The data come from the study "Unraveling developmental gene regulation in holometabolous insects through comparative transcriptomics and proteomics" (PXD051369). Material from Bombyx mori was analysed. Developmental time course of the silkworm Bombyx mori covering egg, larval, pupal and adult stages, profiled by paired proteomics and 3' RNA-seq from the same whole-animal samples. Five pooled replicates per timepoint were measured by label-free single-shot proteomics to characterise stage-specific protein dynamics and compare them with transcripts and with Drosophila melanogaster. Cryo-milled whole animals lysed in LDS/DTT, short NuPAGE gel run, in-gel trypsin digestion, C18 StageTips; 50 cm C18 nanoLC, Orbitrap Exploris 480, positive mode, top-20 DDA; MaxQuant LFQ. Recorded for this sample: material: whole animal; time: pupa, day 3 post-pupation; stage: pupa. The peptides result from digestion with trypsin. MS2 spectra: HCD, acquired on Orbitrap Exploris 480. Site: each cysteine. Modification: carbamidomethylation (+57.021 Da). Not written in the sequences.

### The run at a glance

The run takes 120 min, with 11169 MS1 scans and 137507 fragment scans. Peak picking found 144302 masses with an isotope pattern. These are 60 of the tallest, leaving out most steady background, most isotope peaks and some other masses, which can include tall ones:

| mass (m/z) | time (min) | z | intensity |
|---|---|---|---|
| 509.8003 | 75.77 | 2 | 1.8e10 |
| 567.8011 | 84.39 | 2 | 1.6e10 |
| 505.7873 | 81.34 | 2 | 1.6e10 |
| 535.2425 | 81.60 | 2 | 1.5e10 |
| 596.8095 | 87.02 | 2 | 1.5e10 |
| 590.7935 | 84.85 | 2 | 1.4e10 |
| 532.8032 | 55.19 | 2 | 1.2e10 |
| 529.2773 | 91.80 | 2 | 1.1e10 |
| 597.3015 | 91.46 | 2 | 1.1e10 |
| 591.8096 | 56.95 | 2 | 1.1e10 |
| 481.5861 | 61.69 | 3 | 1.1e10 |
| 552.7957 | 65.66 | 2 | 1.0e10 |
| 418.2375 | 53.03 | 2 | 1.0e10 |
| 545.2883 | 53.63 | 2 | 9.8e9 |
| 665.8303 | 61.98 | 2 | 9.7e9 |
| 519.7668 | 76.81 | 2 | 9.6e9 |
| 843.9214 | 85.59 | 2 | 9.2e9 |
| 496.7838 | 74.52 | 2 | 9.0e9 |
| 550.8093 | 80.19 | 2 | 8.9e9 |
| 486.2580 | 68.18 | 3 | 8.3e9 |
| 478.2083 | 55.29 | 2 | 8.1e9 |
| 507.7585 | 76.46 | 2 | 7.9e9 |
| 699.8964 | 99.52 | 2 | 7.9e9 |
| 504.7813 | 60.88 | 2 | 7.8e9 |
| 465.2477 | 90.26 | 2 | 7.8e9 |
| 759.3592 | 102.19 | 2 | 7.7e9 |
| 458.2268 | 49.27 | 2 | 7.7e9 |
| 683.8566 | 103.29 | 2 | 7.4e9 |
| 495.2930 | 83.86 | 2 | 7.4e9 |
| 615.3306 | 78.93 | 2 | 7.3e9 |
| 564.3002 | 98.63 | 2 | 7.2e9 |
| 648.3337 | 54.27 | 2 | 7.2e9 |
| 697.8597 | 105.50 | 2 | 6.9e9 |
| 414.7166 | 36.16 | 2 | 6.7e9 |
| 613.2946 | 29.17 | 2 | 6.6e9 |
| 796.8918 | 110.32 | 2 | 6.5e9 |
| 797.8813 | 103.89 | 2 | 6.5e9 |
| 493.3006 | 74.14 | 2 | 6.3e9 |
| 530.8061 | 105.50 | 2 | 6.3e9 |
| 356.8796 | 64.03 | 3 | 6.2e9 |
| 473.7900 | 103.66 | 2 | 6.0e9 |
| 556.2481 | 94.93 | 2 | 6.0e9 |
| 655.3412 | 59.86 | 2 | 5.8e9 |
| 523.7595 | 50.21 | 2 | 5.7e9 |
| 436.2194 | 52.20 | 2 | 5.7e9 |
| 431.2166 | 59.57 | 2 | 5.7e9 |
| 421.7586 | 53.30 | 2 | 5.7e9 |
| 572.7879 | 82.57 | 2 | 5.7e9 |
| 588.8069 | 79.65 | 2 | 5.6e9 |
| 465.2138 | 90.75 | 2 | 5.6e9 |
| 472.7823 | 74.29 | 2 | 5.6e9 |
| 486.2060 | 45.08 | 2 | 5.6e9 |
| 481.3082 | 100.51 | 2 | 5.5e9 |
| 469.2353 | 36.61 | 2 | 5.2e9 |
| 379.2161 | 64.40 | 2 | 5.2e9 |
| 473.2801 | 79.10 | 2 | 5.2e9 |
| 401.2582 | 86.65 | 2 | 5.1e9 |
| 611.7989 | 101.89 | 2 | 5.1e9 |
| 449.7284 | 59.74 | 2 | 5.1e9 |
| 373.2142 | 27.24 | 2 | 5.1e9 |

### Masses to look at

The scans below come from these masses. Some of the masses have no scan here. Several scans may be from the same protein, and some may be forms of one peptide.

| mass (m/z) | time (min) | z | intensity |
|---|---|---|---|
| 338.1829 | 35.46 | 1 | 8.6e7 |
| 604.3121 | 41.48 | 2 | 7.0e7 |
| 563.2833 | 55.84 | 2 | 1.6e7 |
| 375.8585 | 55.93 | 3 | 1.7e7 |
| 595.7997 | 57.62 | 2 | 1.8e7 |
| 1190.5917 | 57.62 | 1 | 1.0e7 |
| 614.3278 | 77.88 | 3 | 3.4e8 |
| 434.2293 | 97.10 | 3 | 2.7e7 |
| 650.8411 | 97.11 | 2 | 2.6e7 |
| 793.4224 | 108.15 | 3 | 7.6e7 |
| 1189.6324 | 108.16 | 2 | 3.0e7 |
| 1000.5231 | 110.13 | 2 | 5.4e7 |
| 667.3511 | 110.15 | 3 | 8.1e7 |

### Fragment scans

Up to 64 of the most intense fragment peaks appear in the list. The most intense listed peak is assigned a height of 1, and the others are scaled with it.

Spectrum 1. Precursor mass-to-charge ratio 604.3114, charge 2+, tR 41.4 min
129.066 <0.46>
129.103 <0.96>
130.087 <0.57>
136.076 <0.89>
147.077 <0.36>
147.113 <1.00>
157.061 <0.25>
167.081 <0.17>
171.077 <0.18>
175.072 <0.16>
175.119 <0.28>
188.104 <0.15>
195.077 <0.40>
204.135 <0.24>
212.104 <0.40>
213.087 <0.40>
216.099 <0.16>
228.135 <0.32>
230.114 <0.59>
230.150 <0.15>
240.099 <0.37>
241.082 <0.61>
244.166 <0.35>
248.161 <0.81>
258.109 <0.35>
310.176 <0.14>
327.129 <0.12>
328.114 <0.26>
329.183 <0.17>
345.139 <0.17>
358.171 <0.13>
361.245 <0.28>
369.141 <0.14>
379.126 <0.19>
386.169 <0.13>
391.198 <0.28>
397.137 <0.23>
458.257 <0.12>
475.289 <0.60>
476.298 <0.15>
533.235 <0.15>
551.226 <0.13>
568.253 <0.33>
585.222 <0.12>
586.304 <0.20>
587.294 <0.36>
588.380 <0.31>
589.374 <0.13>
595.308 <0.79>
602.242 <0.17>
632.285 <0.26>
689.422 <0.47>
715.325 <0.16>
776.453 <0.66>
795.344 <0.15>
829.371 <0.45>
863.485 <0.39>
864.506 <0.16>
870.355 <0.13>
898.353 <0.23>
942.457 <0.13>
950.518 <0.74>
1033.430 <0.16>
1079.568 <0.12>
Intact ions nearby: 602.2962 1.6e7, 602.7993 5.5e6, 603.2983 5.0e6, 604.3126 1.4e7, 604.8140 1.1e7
Shortlist:
  QESSSTINLTK (0.99)
Source protein: Heat shock protein 1 (778468, Q1HPN2)
Fragment ions:
| m/z | ion |
|---|---|
| 129.103 | y1-H2O |
| 130.087 | y1-NH3 |
| 147.077 | int(SS-CO) |
| 147.113 | y1 |
| 157.061 | int(SS-H2O) |
| 175.072 | int(SS) |
| 228.135 | int(IN) |
| 230.114 | a2 |
| 230.150 | y2-H2O |
| 240.099 | b2-H2O |
| 241.082 | b2-NH3 |
| 248.161 | y2 |
| 258.109 | b2 |
| 327.129 | b3-H2O |
| 328.114 | b3-NH3 |
| 329.183 | int(TIN) |
| 345.139 | b3 |
| 361.245 | y3 |
| 475.289 | y4 |
| 595.308 | precursor-H2O 2+ |
| 602.242 | b6-H2O |
| 689.422 | y6 |
| 715.325 | b7-H2O |
| 776.453 | y7 |
| 829.371 | b8-H2O |
| 863.485 | y8 |
| 942.457 | b9-H2O |
| 950.518 | y9 |
| 1079.568 | y10 |

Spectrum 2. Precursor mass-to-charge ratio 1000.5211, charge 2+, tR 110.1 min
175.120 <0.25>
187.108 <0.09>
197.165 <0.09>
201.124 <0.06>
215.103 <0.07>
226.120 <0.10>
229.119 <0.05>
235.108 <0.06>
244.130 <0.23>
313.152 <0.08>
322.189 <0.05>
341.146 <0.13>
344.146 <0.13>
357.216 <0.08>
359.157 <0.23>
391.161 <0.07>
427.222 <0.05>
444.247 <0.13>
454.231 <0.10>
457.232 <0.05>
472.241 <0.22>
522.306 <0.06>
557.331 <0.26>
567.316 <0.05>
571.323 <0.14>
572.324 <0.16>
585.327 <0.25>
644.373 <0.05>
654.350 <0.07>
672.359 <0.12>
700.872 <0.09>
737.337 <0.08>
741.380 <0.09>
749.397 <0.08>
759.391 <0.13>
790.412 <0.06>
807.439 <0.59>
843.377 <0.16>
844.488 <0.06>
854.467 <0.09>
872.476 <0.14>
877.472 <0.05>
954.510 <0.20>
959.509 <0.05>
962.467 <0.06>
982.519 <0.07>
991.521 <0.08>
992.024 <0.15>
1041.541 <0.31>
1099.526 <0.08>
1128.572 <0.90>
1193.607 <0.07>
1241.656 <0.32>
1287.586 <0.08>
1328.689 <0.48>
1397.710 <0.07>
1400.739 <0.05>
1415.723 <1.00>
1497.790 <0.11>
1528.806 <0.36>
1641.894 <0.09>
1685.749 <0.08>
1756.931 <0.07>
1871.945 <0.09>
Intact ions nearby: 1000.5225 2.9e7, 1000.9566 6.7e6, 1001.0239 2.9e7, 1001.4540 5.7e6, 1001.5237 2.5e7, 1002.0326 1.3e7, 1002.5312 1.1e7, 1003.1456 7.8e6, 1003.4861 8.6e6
Shortlist:
  KDDLLSSISSFPSTSLFR (0.99)
Source protein: Heat shock protein 1 (778468, Q1HPN2)
Fragment ions:
| m/z | ion |
|---|---|
| 175.120 | y1 |
| 201.124 | int(LS) |
| 226.120 | b2-H2O |
| 229.119 | int(DL) |
| 235.108 | int(SF) |
| 244.130 | b2 |
| 322.189 | y2 |
| 341.146 | b3-H2O |
| 344.146 | int(DDL) |
| 359.157 | b3 |
| 444.247 | a4 |
| 454.231 | b4-H2O |
| 457.232 | int(DDLL) |
| 472.241 | b4 |
| 522.306 | y4 |
| 557.331 | a5 |
| 567.316 | b5-H2O |
| 585.327 | b5 |
| 654.350 | b6-H2O |
| 672.359 | b6 |
| 741.380 | b7-H2O |
| 759.391 | b7 |
| 790.412 | y7-NH3 |
| 807.439 | y7 |
| 854.467 | b8-H2O |
| 872.476 | b8 |
| 954.510 | y8 |
| 959.509 | b9 |
| 991.521 | precursor-H2O 2+ |
| 992.024 | precursor-H2O 2+ isotope |
| 1041.541 | y9 |
| 1128.572 | y10 |
| 1193.607 | b11 |
| 1241.656 | y11 |
| 1328.689 | y12 |
| 1397.710 | y13-H2O |
| 1415.723 | y13 |
| 1528.806 | y14 |
| 1641.894 | y15 |
| 1756.931 | y16 |
| 1871.945 | y17 |

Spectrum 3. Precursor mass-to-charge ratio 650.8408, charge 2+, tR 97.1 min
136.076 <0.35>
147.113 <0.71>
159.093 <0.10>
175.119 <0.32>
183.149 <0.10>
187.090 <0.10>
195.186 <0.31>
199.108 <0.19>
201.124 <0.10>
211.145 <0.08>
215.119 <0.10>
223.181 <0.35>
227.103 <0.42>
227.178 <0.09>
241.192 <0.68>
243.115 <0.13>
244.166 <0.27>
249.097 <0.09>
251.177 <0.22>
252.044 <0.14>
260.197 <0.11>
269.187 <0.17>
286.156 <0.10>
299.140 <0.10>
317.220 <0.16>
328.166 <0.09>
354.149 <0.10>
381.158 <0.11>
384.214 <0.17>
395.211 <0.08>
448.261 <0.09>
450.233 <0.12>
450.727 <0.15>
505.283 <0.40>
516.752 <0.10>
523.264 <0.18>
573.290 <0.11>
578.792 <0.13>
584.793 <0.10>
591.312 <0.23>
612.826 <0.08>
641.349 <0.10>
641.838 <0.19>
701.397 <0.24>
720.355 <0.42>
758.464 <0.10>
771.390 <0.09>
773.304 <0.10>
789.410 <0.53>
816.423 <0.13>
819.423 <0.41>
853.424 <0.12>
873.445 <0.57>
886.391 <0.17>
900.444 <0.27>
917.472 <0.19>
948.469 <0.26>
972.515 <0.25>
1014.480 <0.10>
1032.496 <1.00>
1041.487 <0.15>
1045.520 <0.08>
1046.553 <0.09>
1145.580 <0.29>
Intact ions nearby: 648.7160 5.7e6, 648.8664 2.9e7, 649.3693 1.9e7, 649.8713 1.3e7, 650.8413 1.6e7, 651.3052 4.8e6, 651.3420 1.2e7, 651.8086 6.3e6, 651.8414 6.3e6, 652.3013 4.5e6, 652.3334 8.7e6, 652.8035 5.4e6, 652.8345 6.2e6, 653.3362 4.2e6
Shortlist:
  (ac)-LLDQHFGMGLK (0.85)
Source protein: Heat shock protein 1 (778468, Q1HPN2)
Fragment ions:
| m/z | ion |
|---|---|
| 147.113 | y1 |
| 241.192 | a2 |
| 251.177 | b2-H2O |
| 260.197 | y2 |
| 269.187 | b2 |
| 317.220 | y3 |
| 384.214 | b3 |
| 395.211 | y7 2+ |
| 448.261 | y4 |
| 450.727 | y8-NH3 2+ |
| 505.283 | y5 |
| 516.752 | y9 2+ |
| 573.290 | y10 2+ |
| 641.838 | precursor-H2O 2+ |
| 789.410 | y7 |
| 853.424 | b7 |
| 900.444 | y8-NH3 |
| 917.472 | y8 |
| 1014.480 | y9-H2O |
| 1032.496 | y9 |
| 1041.487 | b9 |
| 1145.580 | y10 |

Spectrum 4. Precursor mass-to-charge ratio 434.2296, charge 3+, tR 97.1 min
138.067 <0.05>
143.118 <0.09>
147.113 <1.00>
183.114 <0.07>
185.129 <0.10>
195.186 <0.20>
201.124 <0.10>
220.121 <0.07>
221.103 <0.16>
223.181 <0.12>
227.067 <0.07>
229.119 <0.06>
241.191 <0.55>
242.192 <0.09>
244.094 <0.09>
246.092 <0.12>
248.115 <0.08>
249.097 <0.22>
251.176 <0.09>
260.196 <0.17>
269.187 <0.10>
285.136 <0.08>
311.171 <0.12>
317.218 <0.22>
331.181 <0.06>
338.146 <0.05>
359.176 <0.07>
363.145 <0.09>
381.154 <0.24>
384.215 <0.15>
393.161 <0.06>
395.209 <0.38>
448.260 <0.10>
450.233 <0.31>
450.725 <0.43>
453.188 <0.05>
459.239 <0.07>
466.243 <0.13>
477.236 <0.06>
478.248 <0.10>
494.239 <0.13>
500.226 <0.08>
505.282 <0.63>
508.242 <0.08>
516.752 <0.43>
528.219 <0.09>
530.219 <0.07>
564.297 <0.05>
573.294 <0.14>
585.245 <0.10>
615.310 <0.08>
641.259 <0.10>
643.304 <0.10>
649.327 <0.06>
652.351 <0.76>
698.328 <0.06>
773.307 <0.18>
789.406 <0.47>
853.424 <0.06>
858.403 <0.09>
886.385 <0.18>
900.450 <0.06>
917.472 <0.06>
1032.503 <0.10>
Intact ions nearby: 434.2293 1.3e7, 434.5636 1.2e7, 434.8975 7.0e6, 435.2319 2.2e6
The same neutral mass as scan 3, at another charge and at about the same time. Shared peaks include that scan's y4, y5, y7, y7 2+, y8, y9, y9 2+ and y10 2+.
Shortlist:
  (ac)-LLDQHFGMGLK (0.85)
Source protein: Heat shock protein 1 (778468, Q1HPN2)
Fragment ions:
| m/z | ion |
|---|---|
| 147.113 | y1 |
| 201.124 | int(LD-CO) |
| 229.119 | int(LD) |
| 241.191 | a2 |
| 244.094 | int(DQ) |
| 246.092 | int(GMG) |
| 251.176 | b2-H2O |
| 260.196 | y2 |
| 269.187 | b2 |
| 285.136 | int(HF) |
| 317.218 | y3 |
| 359.176 | int(GMGL) |
| 381.154 | int(DQH) |
| 384.215 | b3 |
| 393.161 | int(FGMG) |
| 395.209 | y7 2+ |
| 448.260 | y4 |
| 450.725 | y8-NH3 2+ |
| 459.239 | y8 2+ |
| 494.239 | int(LDQH) |
| 505.282 | y5 |
| 508.242 | y9-NH3 2+ |
| 516.752 | y9 2+ |
| 528.219 | int(DQHF) |
| 573.294 | y10 2+ |
| 649.327 | b5 |
| 652.351 | y6 |
| 789.406 | y7 |
| 853.424 | b7 |
| 900.450 | y8-NH3 |
| 917.472 | y8 |
| 1032.503 | y9 |

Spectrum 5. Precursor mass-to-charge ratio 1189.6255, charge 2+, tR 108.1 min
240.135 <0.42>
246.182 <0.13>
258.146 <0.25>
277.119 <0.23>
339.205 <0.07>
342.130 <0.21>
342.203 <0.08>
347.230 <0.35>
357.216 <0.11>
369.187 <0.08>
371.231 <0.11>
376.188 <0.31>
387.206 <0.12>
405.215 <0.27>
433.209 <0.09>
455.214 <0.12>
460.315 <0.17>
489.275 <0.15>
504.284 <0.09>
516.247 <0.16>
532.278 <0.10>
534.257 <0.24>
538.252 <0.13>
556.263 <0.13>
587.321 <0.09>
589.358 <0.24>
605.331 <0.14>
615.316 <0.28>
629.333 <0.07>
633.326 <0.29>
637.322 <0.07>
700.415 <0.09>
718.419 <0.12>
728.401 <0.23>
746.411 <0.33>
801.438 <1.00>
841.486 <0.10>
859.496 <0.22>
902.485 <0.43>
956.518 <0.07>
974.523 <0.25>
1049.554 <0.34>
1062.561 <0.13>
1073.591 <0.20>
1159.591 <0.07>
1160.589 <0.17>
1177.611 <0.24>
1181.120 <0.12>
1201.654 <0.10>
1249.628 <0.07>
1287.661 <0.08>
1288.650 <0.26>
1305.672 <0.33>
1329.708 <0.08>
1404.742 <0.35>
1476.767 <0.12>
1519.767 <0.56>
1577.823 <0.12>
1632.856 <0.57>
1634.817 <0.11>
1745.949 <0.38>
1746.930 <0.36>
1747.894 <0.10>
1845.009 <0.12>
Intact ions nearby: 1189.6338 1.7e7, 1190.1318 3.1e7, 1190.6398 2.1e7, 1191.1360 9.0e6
Shortlist:
  EKFEVILDVQQFTPDEITVK (0.99)
Source protein: Heat shock protein 1 (778468, Q1HPN2)
Fragment ions:
| m/z | ion |
|---|---|
| 240.135 | b2-H2O |
| 246.182 | y2 |
| 258.146 | b2 |
| 277.119 | int(FE) |
| 342.130 | int(PDE) |
| 342.203 | int(EVI) |
| 347.230 | y3 |
| 376.188 | int(FEV) |
| 387.206 | b3-H2O |
| 405.215 | b3 |
| 455.214 | int(PDEI) |
| 460.315 | y4 |
| 489.275 | int(FEVI) |
| 504.284 | int(KFEV) |
| 516.247 | b4-H2O |
| 534.257 | b4 |
| 556.263 | int(PDEIT) |
| 589.358 | y5 |
| 605.331 | a5 |
| 615.316 | b5-H2O |
| 633.326 | b5 |
| 718.419 | a6 |
| 728.401 | b6-H2O |
| 746.411 | b6 |
| 801.438 | y7 |
| 841.486 | b7-H2O |
| 859.496 | b7 |
| 902.485 | y8 |
| 956.518 | b8-H2O |
| 974.523 | b8 |
| 1049.554 | y9 |
| 1073.591 | b9 |
| 1160.589 | y10-NH3 |
| 1177.611 | y10 |
| 1181.120 | precursor-NH3 2+ |
| 1201.654 | b10 |
| 1287.661 | y11-H2O |
| 1288.650 | y11-NH3 |
| 1305.672 | y11 |
| 1329.708 | b11 |
| 1404.742 | y12 |
| 1476.767 | b12 |
| 1519.767 | y13 |
| 1577.823 | b13 |
| 1632.856 | y14 |
| 1745.949 | y15 |
| 1845.009 | y16 |

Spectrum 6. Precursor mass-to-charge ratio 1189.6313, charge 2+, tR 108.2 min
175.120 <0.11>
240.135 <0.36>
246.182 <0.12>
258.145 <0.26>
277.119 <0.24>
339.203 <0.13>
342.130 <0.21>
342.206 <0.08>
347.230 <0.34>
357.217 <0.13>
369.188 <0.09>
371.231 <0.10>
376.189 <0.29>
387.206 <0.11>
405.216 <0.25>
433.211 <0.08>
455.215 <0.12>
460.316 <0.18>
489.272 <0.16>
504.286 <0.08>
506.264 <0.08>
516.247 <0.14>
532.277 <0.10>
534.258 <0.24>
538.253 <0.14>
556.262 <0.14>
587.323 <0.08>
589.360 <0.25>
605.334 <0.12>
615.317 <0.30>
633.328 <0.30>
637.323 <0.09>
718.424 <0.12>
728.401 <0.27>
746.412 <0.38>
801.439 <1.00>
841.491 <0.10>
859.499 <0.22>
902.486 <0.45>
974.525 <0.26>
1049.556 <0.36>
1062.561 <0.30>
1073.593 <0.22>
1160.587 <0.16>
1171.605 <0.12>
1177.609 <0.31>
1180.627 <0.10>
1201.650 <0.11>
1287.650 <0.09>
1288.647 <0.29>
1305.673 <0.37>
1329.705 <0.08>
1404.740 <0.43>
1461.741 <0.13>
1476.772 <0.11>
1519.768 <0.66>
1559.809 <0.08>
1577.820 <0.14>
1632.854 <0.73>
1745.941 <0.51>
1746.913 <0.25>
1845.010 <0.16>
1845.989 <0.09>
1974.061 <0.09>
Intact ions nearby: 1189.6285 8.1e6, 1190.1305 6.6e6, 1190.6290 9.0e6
The same precursor as scan 5 and at about the same time. The peaks in common include that scan's y9, y10, y11, y12, y13, y14, y15 and y16.
Shortlist:
  EKFEVILDVQQFTPDEITVK (0.99)
Source protein: Heat shock protein 1 (778468, Q1HPN2)
Fragment ions:
| m/z | ion |
|---|---|
| 240.135 | b2-H2O |
| 246.182 | y2 |
| 258.145 | b2 |
| 277.119 | int(FE) |
| 342.130 | int(PDE) |
| 342.206 | int(EVI) |
| 347.230 | y3 |
| 376.189 | int(FEV) |
| 387.206 | b3-H2O |
| 405.216 | b3 |
| 455.215 | int(PDEI) |
| 460.316 | y4 |
| 489.272 | int(FEVI) |
| 504.286 | int(KFEV) |
| 506.264 | a4 |
| 516.247 | b4-H2O |
| 534.258 | b4 |
| 556.262 | int(PDEIT) |
| 589.360 | y5 |
| 605.334 | a5 |
| 615.317 | b5-H2O |
| 633.328 | b5 |
| 728.401 | b6-H2O |
| 746.412 | b6 |
| 801.439 | y7 |
| 841.491 | b7-H2O |
| 859.499 | b7 |
| 902.486 | y8 |
| 974.525 | b8 |
| 1049.556 | y9 |
| 1073.593 | b9 |
| 1160.587 | y10-NH3 |
| 1177.609 | y10 |
| 1180.627 | precursor-H2O 2+ |
| 1201.650 | b10 |
| 1288.647 | y11-NH3 |
| 1305.673 | y11 |
| 1329.705 | b11 |
| 1404.740 | y12 |
| 1476.772 | b12 |
| 1519.768 | y13 |
| 1559.809 | b13-H2O |
| 1577.820 | b13 |
| 1632.854 | y14 |
| 1745.941 | y15 |
| 1845.010 | y16 |
| 1974.061 | y17 |

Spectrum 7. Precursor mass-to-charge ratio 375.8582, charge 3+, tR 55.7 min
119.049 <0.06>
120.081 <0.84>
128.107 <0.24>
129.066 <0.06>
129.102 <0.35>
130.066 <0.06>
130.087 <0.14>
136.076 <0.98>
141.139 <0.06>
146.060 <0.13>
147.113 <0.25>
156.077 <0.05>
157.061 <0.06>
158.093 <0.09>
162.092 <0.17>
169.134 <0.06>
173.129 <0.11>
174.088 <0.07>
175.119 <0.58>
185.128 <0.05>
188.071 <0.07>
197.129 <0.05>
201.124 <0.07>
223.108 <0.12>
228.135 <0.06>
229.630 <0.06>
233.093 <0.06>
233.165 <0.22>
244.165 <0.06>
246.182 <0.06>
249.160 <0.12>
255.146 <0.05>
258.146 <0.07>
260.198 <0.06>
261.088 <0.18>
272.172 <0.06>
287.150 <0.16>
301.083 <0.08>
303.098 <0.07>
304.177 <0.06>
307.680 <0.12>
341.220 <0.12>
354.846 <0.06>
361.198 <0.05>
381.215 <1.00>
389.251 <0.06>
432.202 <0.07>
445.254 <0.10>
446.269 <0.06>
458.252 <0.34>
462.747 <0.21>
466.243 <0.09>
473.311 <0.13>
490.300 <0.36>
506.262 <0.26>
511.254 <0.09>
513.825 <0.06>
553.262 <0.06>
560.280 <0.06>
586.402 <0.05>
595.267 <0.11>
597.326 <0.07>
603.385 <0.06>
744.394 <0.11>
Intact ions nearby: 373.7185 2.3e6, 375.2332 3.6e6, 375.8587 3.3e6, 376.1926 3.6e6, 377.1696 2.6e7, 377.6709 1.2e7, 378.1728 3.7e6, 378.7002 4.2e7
Shortlist:
  NSYFRPWR (0.99)
Source protein: Heat shock protein 1 (778468, Q1HPN2)
Fragment ions:
| m/z | ion |
|---|---|
| 120.081 | immonium F |
| 136.076 | immonium Y |
| 158.093 | y1-NH3 |
| 174.088 | a2 |
| 175.119 | y1 |
| 229.630 | y3 2+ |
| 304.177 | int(FR) |
| 307.680 | y4 2+ |
| 361.198 | y2 |
| 381.215 | y5 2+ |
| 458.252 | y3 |
| 462.747 | y6 2+ |
| 506.262 | y7 2+ |
| 597.326 | y4-NH3 |
| 744.394 | y5-NH3 |

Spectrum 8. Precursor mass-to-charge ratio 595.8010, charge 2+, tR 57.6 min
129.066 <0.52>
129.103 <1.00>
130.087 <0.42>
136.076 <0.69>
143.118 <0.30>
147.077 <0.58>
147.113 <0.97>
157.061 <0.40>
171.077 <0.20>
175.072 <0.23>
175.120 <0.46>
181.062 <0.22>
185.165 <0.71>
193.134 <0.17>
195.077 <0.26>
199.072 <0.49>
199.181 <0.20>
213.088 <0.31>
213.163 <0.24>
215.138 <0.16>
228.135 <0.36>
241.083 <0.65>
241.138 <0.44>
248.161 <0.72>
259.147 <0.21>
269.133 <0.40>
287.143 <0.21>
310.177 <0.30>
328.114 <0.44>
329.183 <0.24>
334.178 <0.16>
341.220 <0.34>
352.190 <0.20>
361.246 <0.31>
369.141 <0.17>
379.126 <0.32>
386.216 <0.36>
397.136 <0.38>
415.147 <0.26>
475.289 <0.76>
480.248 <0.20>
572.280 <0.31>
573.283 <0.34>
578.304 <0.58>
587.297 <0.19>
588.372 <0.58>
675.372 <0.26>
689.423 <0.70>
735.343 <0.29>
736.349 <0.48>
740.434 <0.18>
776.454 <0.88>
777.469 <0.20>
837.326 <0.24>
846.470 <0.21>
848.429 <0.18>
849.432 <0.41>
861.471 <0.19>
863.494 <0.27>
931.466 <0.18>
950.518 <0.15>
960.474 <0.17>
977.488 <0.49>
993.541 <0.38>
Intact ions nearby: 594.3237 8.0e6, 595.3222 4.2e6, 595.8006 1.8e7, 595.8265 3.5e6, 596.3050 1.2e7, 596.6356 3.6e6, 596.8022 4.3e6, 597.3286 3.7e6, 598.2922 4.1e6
Compared with scan 1, this peptide measures about 17.02 Da lighter. Recurring here: that scan's y1, y2, y3, y4, y6, y7, y8 and y9. Shifted by that mass: scan 1's b2 to 241.083, b3 to 328.114.
Shortlist:
  (pyro)-QESSSTINLTK (0.99)
Source protein: Heat shock protein 1 (778468, Q1HPN2)
Fragment ions:
| m/z | ion |
|---|---|
| 129.103 | y1-H2O |
| 130.087 | y1-NH3 |
| 147.113 | y1 |
| 213.088 | a2 |
| 241.083 | b2 |
| 248.161 | y2 |
| 328.114 | b3 |
| 329.183 | int(TIN) |
| 341.220 | int(INL) |
| 361.246 | y3 |
| 397.136 | b4-H2O |
| 415.147 | b4 |
| 475.289 | y4 |
| 588.372 | y5 |
| 689.423 | y6 |
| 776.454 | y7 |
| 863.494 | y8 |
| 950.518 | y9 |

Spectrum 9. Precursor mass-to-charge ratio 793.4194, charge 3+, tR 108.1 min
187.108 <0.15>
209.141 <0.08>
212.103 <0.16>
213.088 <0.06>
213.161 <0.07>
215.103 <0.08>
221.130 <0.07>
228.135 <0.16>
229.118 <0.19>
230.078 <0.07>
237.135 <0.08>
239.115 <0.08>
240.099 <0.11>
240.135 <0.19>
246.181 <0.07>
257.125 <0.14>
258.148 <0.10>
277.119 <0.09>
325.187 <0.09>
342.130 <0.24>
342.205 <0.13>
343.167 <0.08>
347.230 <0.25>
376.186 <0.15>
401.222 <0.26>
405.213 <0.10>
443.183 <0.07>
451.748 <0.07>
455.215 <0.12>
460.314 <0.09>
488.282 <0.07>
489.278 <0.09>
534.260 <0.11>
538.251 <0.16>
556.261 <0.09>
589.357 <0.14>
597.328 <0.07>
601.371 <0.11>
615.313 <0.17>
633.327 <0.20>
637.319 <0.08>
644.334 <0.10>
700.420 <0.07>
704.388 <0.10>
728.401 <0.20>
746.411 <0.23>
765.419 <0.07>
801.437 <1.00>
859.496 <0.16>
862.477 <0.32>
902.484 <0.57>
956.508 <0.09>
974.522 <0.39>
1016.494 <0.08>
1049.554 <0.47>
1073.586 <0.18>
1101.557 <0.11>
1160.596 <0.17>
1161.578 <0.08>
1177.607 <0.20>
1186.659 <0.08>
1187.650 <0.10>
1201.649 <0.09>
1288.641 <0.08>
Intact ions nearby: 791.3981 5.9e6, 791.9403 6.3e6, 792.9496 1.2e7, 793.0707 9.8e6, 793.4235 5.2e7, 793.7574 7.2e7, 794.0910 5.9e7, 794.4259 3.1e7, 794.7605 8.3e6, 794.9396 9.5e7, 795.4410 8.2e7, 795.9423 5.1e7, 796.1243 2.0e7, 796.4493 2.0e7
The same neutral mass as scan 5, at another charge and at about the same time. Shared peaks include scan 5's y2, y3, y4, y5, y7, y8, y9 and y10.
Shortlist:
  EKFEVILDVQQFTPDEITVK (0.99)
Source protein: Heat shock protein 1 (778468, Q1HPN2)
Fragment ions:
| m/z | ion |
|---|---|
| 187.108 | int(DV-CO) |
| 213.088 | int(PD) |
| 213.161 | int(VI) |
| 215.103 | int(DV) |
| 228.135 | int(VQ) |
| 229.118 | int(EV) |
| 240.135 | b2-H2O |
| 246.181 | y2 |
| 257.125 | int(QQ) |
| 258.148 | b2 |
| 277.119 | int(FE) |
| 342.130 | int(PDE) |
| 342.205 | int(EVI) |
| 347.230 | y3 |
| 376.186 | int(FEV) |
| 401.222 | y7 2+ |
| 405.213 | b3 |
| 451.748 | y8 2+ |
| 455.215 | int(PDEI) |
| 460.314 | y4 |
| 534.260 | b4 |
| 556.261 | int(PDEIT) |
| 589.357 | y5 |
| 615.313 | b5-H2O |
| 633.327 | b5 |
| 644.334 | y11-H2O 2+ |
| 704.388 | y6 |
| 728.401 | b6-H2O |
| 746.411 | b6 |
| 801.437 | y7 |
| 859.496 | b7 |
| 902.484 | y8 |
| 956.508 | b8-H2O |
| 974.522 | b8 |
| 1049.554 | y9 |
| 1073.586 | b9 |
| 1160.596 | y10-NH3 |
| 1177.607 | y10 |
| 1201.649 | b10 |
| 1288.641 | y11-NH3 |

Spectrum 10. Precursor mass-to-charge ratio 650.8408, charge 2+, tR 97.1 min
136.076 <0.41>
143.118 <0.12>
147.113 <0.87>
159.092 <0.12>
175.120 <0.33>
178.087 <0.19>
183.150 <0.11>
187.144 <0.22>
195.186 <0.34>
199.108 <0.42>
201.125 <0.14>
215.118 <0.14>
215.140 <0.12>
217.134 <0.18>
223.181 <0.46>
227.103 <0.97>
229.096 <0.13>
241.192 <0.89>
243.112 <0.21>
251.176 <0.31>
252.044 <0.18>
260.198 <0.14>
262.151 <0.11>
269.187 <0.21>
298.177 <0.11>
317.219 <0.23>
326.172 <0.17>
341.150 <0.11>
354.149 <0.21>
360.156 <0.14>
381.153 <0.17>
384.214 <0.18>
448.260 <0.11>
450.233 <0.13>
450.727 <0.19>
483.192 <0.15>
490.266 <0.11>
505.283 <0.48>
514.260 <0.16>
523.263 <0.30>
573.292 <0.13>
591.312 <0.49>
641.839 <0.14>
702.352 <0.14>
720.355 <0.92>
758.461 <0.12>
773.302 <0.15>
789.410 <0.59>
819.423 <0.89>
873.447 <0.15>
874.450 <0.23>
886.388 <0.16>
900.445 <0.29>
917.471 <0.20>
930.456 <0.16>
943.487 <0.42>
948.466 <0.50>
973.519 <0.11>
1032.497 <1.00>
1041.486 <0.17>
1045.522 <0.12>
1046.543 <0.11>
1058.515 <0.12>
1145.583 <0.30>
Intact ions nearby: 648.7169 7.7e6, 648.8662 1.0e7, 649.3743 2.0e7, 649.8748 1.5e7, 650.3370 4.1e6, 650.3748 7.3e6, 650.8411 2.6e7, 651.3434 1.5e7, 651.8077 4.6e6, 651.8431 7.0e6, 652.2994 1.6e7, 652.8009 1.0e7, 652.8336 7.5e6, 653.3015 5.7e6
Same precursor as scan 3 and at about the same time. The peaks in common include scan 3's y3, y4, y5, y7, y8, y9, y10 and y10 2+.
Shortlist:
  (ac)-LLDQHFGMGLK (0.90)
Source protein: Heat shock protein 1 (778468, Q1HPN2)
Fragment ions:
| m/z | ion |
|---|---|
| 147.113 | y1 |
| 241.192 | a2 |
| 251.176 | b2-H2O |
| 260.198 | y2 |
| 269.187 | b2 |
| 317.219 | y3 |
| 381.153 | int(DQH) |
| 384.214 | b3 |
| 448.260 | y4 |
| 450.727 | y8-NH3 2+ |
| 505.283 | y5 |
| 573.292 | y10 2+ |
| 641.839 | precursor-H2O 2+ |
| 789.410 | y7 |
| 900.445 | y8-NH3 |
| 917.471 | y8 |
| 1032.497 | y9 |
| 1041.486 | b9 |
| 1145.583 | y10 |

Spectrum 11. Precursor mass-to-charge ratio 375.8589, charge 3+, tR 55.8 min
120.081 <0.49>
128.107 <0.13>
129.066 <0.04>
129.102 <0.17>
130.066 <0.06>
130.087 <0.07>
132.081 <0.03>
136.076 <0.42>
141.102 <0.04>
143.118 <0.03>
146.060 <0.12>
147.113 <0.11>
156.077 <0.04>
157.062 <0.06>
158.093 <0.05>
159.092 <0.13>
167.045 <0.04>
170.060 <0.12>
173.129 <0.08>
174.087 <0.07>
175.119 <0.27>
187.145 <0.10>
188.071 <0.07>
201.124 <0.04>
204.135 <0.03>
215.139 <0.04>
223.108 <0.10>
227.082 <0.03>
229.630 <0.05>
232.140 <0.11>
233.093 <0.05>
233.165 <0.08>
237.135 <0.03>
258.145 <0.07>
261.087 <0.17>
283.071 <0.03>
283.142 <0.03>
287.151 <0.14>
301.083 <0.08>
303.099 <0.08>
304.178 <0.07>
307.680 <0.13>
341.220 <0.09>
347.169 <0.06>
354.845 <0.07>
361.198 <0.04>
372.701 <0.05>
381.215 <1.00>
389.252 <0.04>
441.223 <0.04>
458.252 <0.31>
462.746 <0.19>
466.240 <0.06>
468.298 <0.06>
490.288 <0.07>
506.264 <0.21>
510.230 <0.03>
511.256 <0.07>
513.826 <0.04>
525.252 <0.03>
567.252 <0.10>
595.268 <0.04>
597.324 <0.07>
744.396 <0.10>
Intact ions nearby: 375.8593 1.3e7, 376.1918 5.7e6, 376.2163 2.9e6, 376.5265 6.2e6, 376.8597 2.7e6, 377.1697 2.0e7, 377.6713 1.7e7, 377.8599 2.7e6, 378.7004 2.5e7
The same precursor as scan 7 and at about the same time. Recurring here: that scan's y1, y2, y3, y3 2+, y4 2+, y5 2+, y6 2+ and y7 2+.
Shortlist:
  NSYFRPWR (0.99)
Source protein: Heat shock protein 1 (778468, Q1HPN2)
Fragment ions:
| m/z | ion |
|---|---|
| 120.081 | immonium F |
| 136.076 | immonium Y |
| 158.093 | y1-NH3 |
| 159.092 | immonium W |
| 174.087 | a2 |
| 175.119 | y1 |
| 229.630 | y3 2+ |
| 304.178 | int(FR) |
| 307.680 | y4 2+ |
| 361.198 | y2 |
| 372.701 | y5-NH3 2+ |
| 381.215 | y5 2+ |
| 441.223 | y3-NH3 |
| 458.252 | y3 |
| 462.746 | y6 2+ |
| 506.264 | y7 2+ |
| 597.324 | y4-NH3 |
| 744.396 | y5-NH3 |

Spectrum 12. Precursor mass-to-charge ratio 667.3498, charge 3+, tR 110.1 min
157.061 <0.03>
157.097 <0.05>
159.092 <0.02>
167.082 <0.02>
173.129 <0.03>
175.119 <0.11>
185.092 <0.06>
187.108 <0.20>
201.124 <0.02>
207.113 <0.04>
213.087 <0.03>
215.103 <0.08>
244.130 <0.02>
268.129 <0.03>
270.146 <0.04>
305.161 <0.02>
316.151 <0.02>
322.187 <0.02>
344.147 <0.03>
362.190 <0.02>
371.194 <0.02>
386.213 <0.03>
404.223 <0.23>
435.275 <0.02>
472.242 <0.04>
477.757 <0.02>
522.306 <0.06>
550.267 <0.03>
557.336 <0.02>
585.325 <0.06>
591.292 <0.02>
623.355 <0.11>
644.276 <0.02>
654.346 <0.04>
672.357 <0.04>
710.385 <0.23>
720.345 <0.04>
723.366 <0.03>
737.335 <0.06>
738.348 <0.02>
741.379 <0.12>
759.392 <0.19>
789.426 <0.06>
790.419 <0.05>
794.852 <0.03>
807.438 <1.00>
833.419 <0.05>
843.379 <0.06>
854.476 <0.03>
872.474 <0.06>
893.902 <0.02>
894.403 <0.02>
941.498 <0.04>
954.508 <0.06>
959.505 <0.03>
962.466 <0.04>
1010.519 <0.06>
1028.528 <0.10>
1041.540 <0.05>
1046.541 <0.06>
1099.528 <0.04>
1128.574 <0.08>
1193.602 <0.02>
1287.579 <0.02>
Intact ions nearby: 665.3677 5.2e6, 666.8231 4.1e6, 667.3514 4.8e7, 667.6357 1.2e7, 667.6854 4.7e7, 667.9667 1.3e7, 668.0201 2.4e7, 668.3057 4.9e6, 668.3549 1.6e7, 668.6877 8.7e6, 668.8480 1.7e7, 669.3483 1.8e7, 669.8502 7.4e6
The same neutral mass as scan 2, in a different charge state and at about the same time. Shared peaks include scan 2's b11, y1, y2, y4, y7, y8, y9 and y10.
Shortlist:
  KDDLLSSISSFPSTSLFR (0.99)
Source protein: Heat shock protein 1 (778468, Q1HPN2)
Fragment ions:
| m/z | ion |
|---|---|
| 157.097 | int(PS-CO) |
| 167.082 | int(PS-H2O) |
| 173.129 | int(LS-CO) |
| 175.119 | y1 |
| 185.092 | int(PS) |
| 201.124 | int(LS) |
| 244.130 | b2 |
| 305.161 | y2-NH3 |
| 322.187 | y2 |
| 344.147 | int(DDL) |
| 371.194 | b7-H2O 2+ |
| 404.223 | y7 2+ |
| 435.275 | y3 |
| 472.242 | b4 |
| 477.757 | y8 2+ |
| 522.306 | y4 |
| 585.325 | b5 |
| 623.355 | y5 |
| 654.346 | b6-H2O |
| 672.357 | b6 |
| 710.385 | y6 |
| 741.379 | b7-H2O |
| 759.392 | b7 |
| 789.426 | y7-H2O |
| 790.419 | y7-NH3 |
| 807.438 | y7 |
| 872.474 | b8 |
| 941.498 | b9-H2O |
| 954.508 | y8 |
| 959.505 | b9 |
| 1028.528 | b10-H2O |
| 1041.540 | y9 |
| 1046.541 | b10 |
| 1128.574 | y10 |
| 1193.602 | b11 |
Probably co-isolated: DVTPDWGMHELEAVMDR, charge 3, m/z 667.64; its peaks: b2 215.103, b3 316.151, y5 591.292, y7 833.419, y8 962.466, y9 1099.528, y11 1287.579

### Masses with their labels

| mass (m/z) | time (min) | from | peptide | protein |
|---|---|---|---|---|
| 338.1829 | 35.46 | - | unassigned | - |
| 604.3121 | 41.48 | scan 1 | QESSSTINLTK | Heat shock protein 1 (Q1HPN2) |
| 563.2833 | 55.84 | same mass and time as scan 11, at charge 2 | NSYFRPWR | Heat shock protein 1 (Q1HPN2) |
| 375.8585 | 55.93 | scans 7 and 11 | NSYFRPWR | Heat shock protein 1 (Q1HPN2) |
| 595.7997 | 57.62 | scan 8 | (pyro)-QESSSTINLTK | Heat shock protein 1 (Q1HPN2) |
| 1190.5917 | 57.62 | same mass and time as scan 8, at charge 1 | (pyro)-QESSSTINLTK | Heat shock protein 1 (Q1HPN2) |
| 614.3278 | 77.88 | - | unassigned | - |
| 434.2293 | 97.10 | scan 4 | (ac)-LLDQHFGMGLK | Heat shock protein 1 (Q1HPN2) |
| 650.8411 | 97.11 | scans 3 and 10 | (ac)-LLDQHFGMGLK | Heat shock protein 1 (Q1HPN2) |
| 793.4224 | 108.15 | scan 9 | EKFEVILDVQQFTPDEITVK | Heat shock protein 1 (Q1HPN2) |
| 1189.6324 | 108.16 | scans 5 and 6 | EKFEVILDVQQFTPDEITVK | Heat shock protein 1 (Q1HPN2) |
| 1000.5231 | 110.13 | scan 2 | KDDLLSSISSFPSTSLFR | Heat shock protein 1 (Q1HPN2) |
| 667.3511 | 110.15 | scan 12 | KDDLLSSISSFPSTSLFR | Heat shock protein 1 (Q1HPN2) |

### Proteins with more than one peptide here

- Scans 1, 2, 3, 4, 5, 6, 7, 8, 9, 10, 11 and 12: 5 peptides of Heat shock protein 1 (778468, Q1HPN2). These scans cover residues 24-60 and 66-96 of its 198 residues.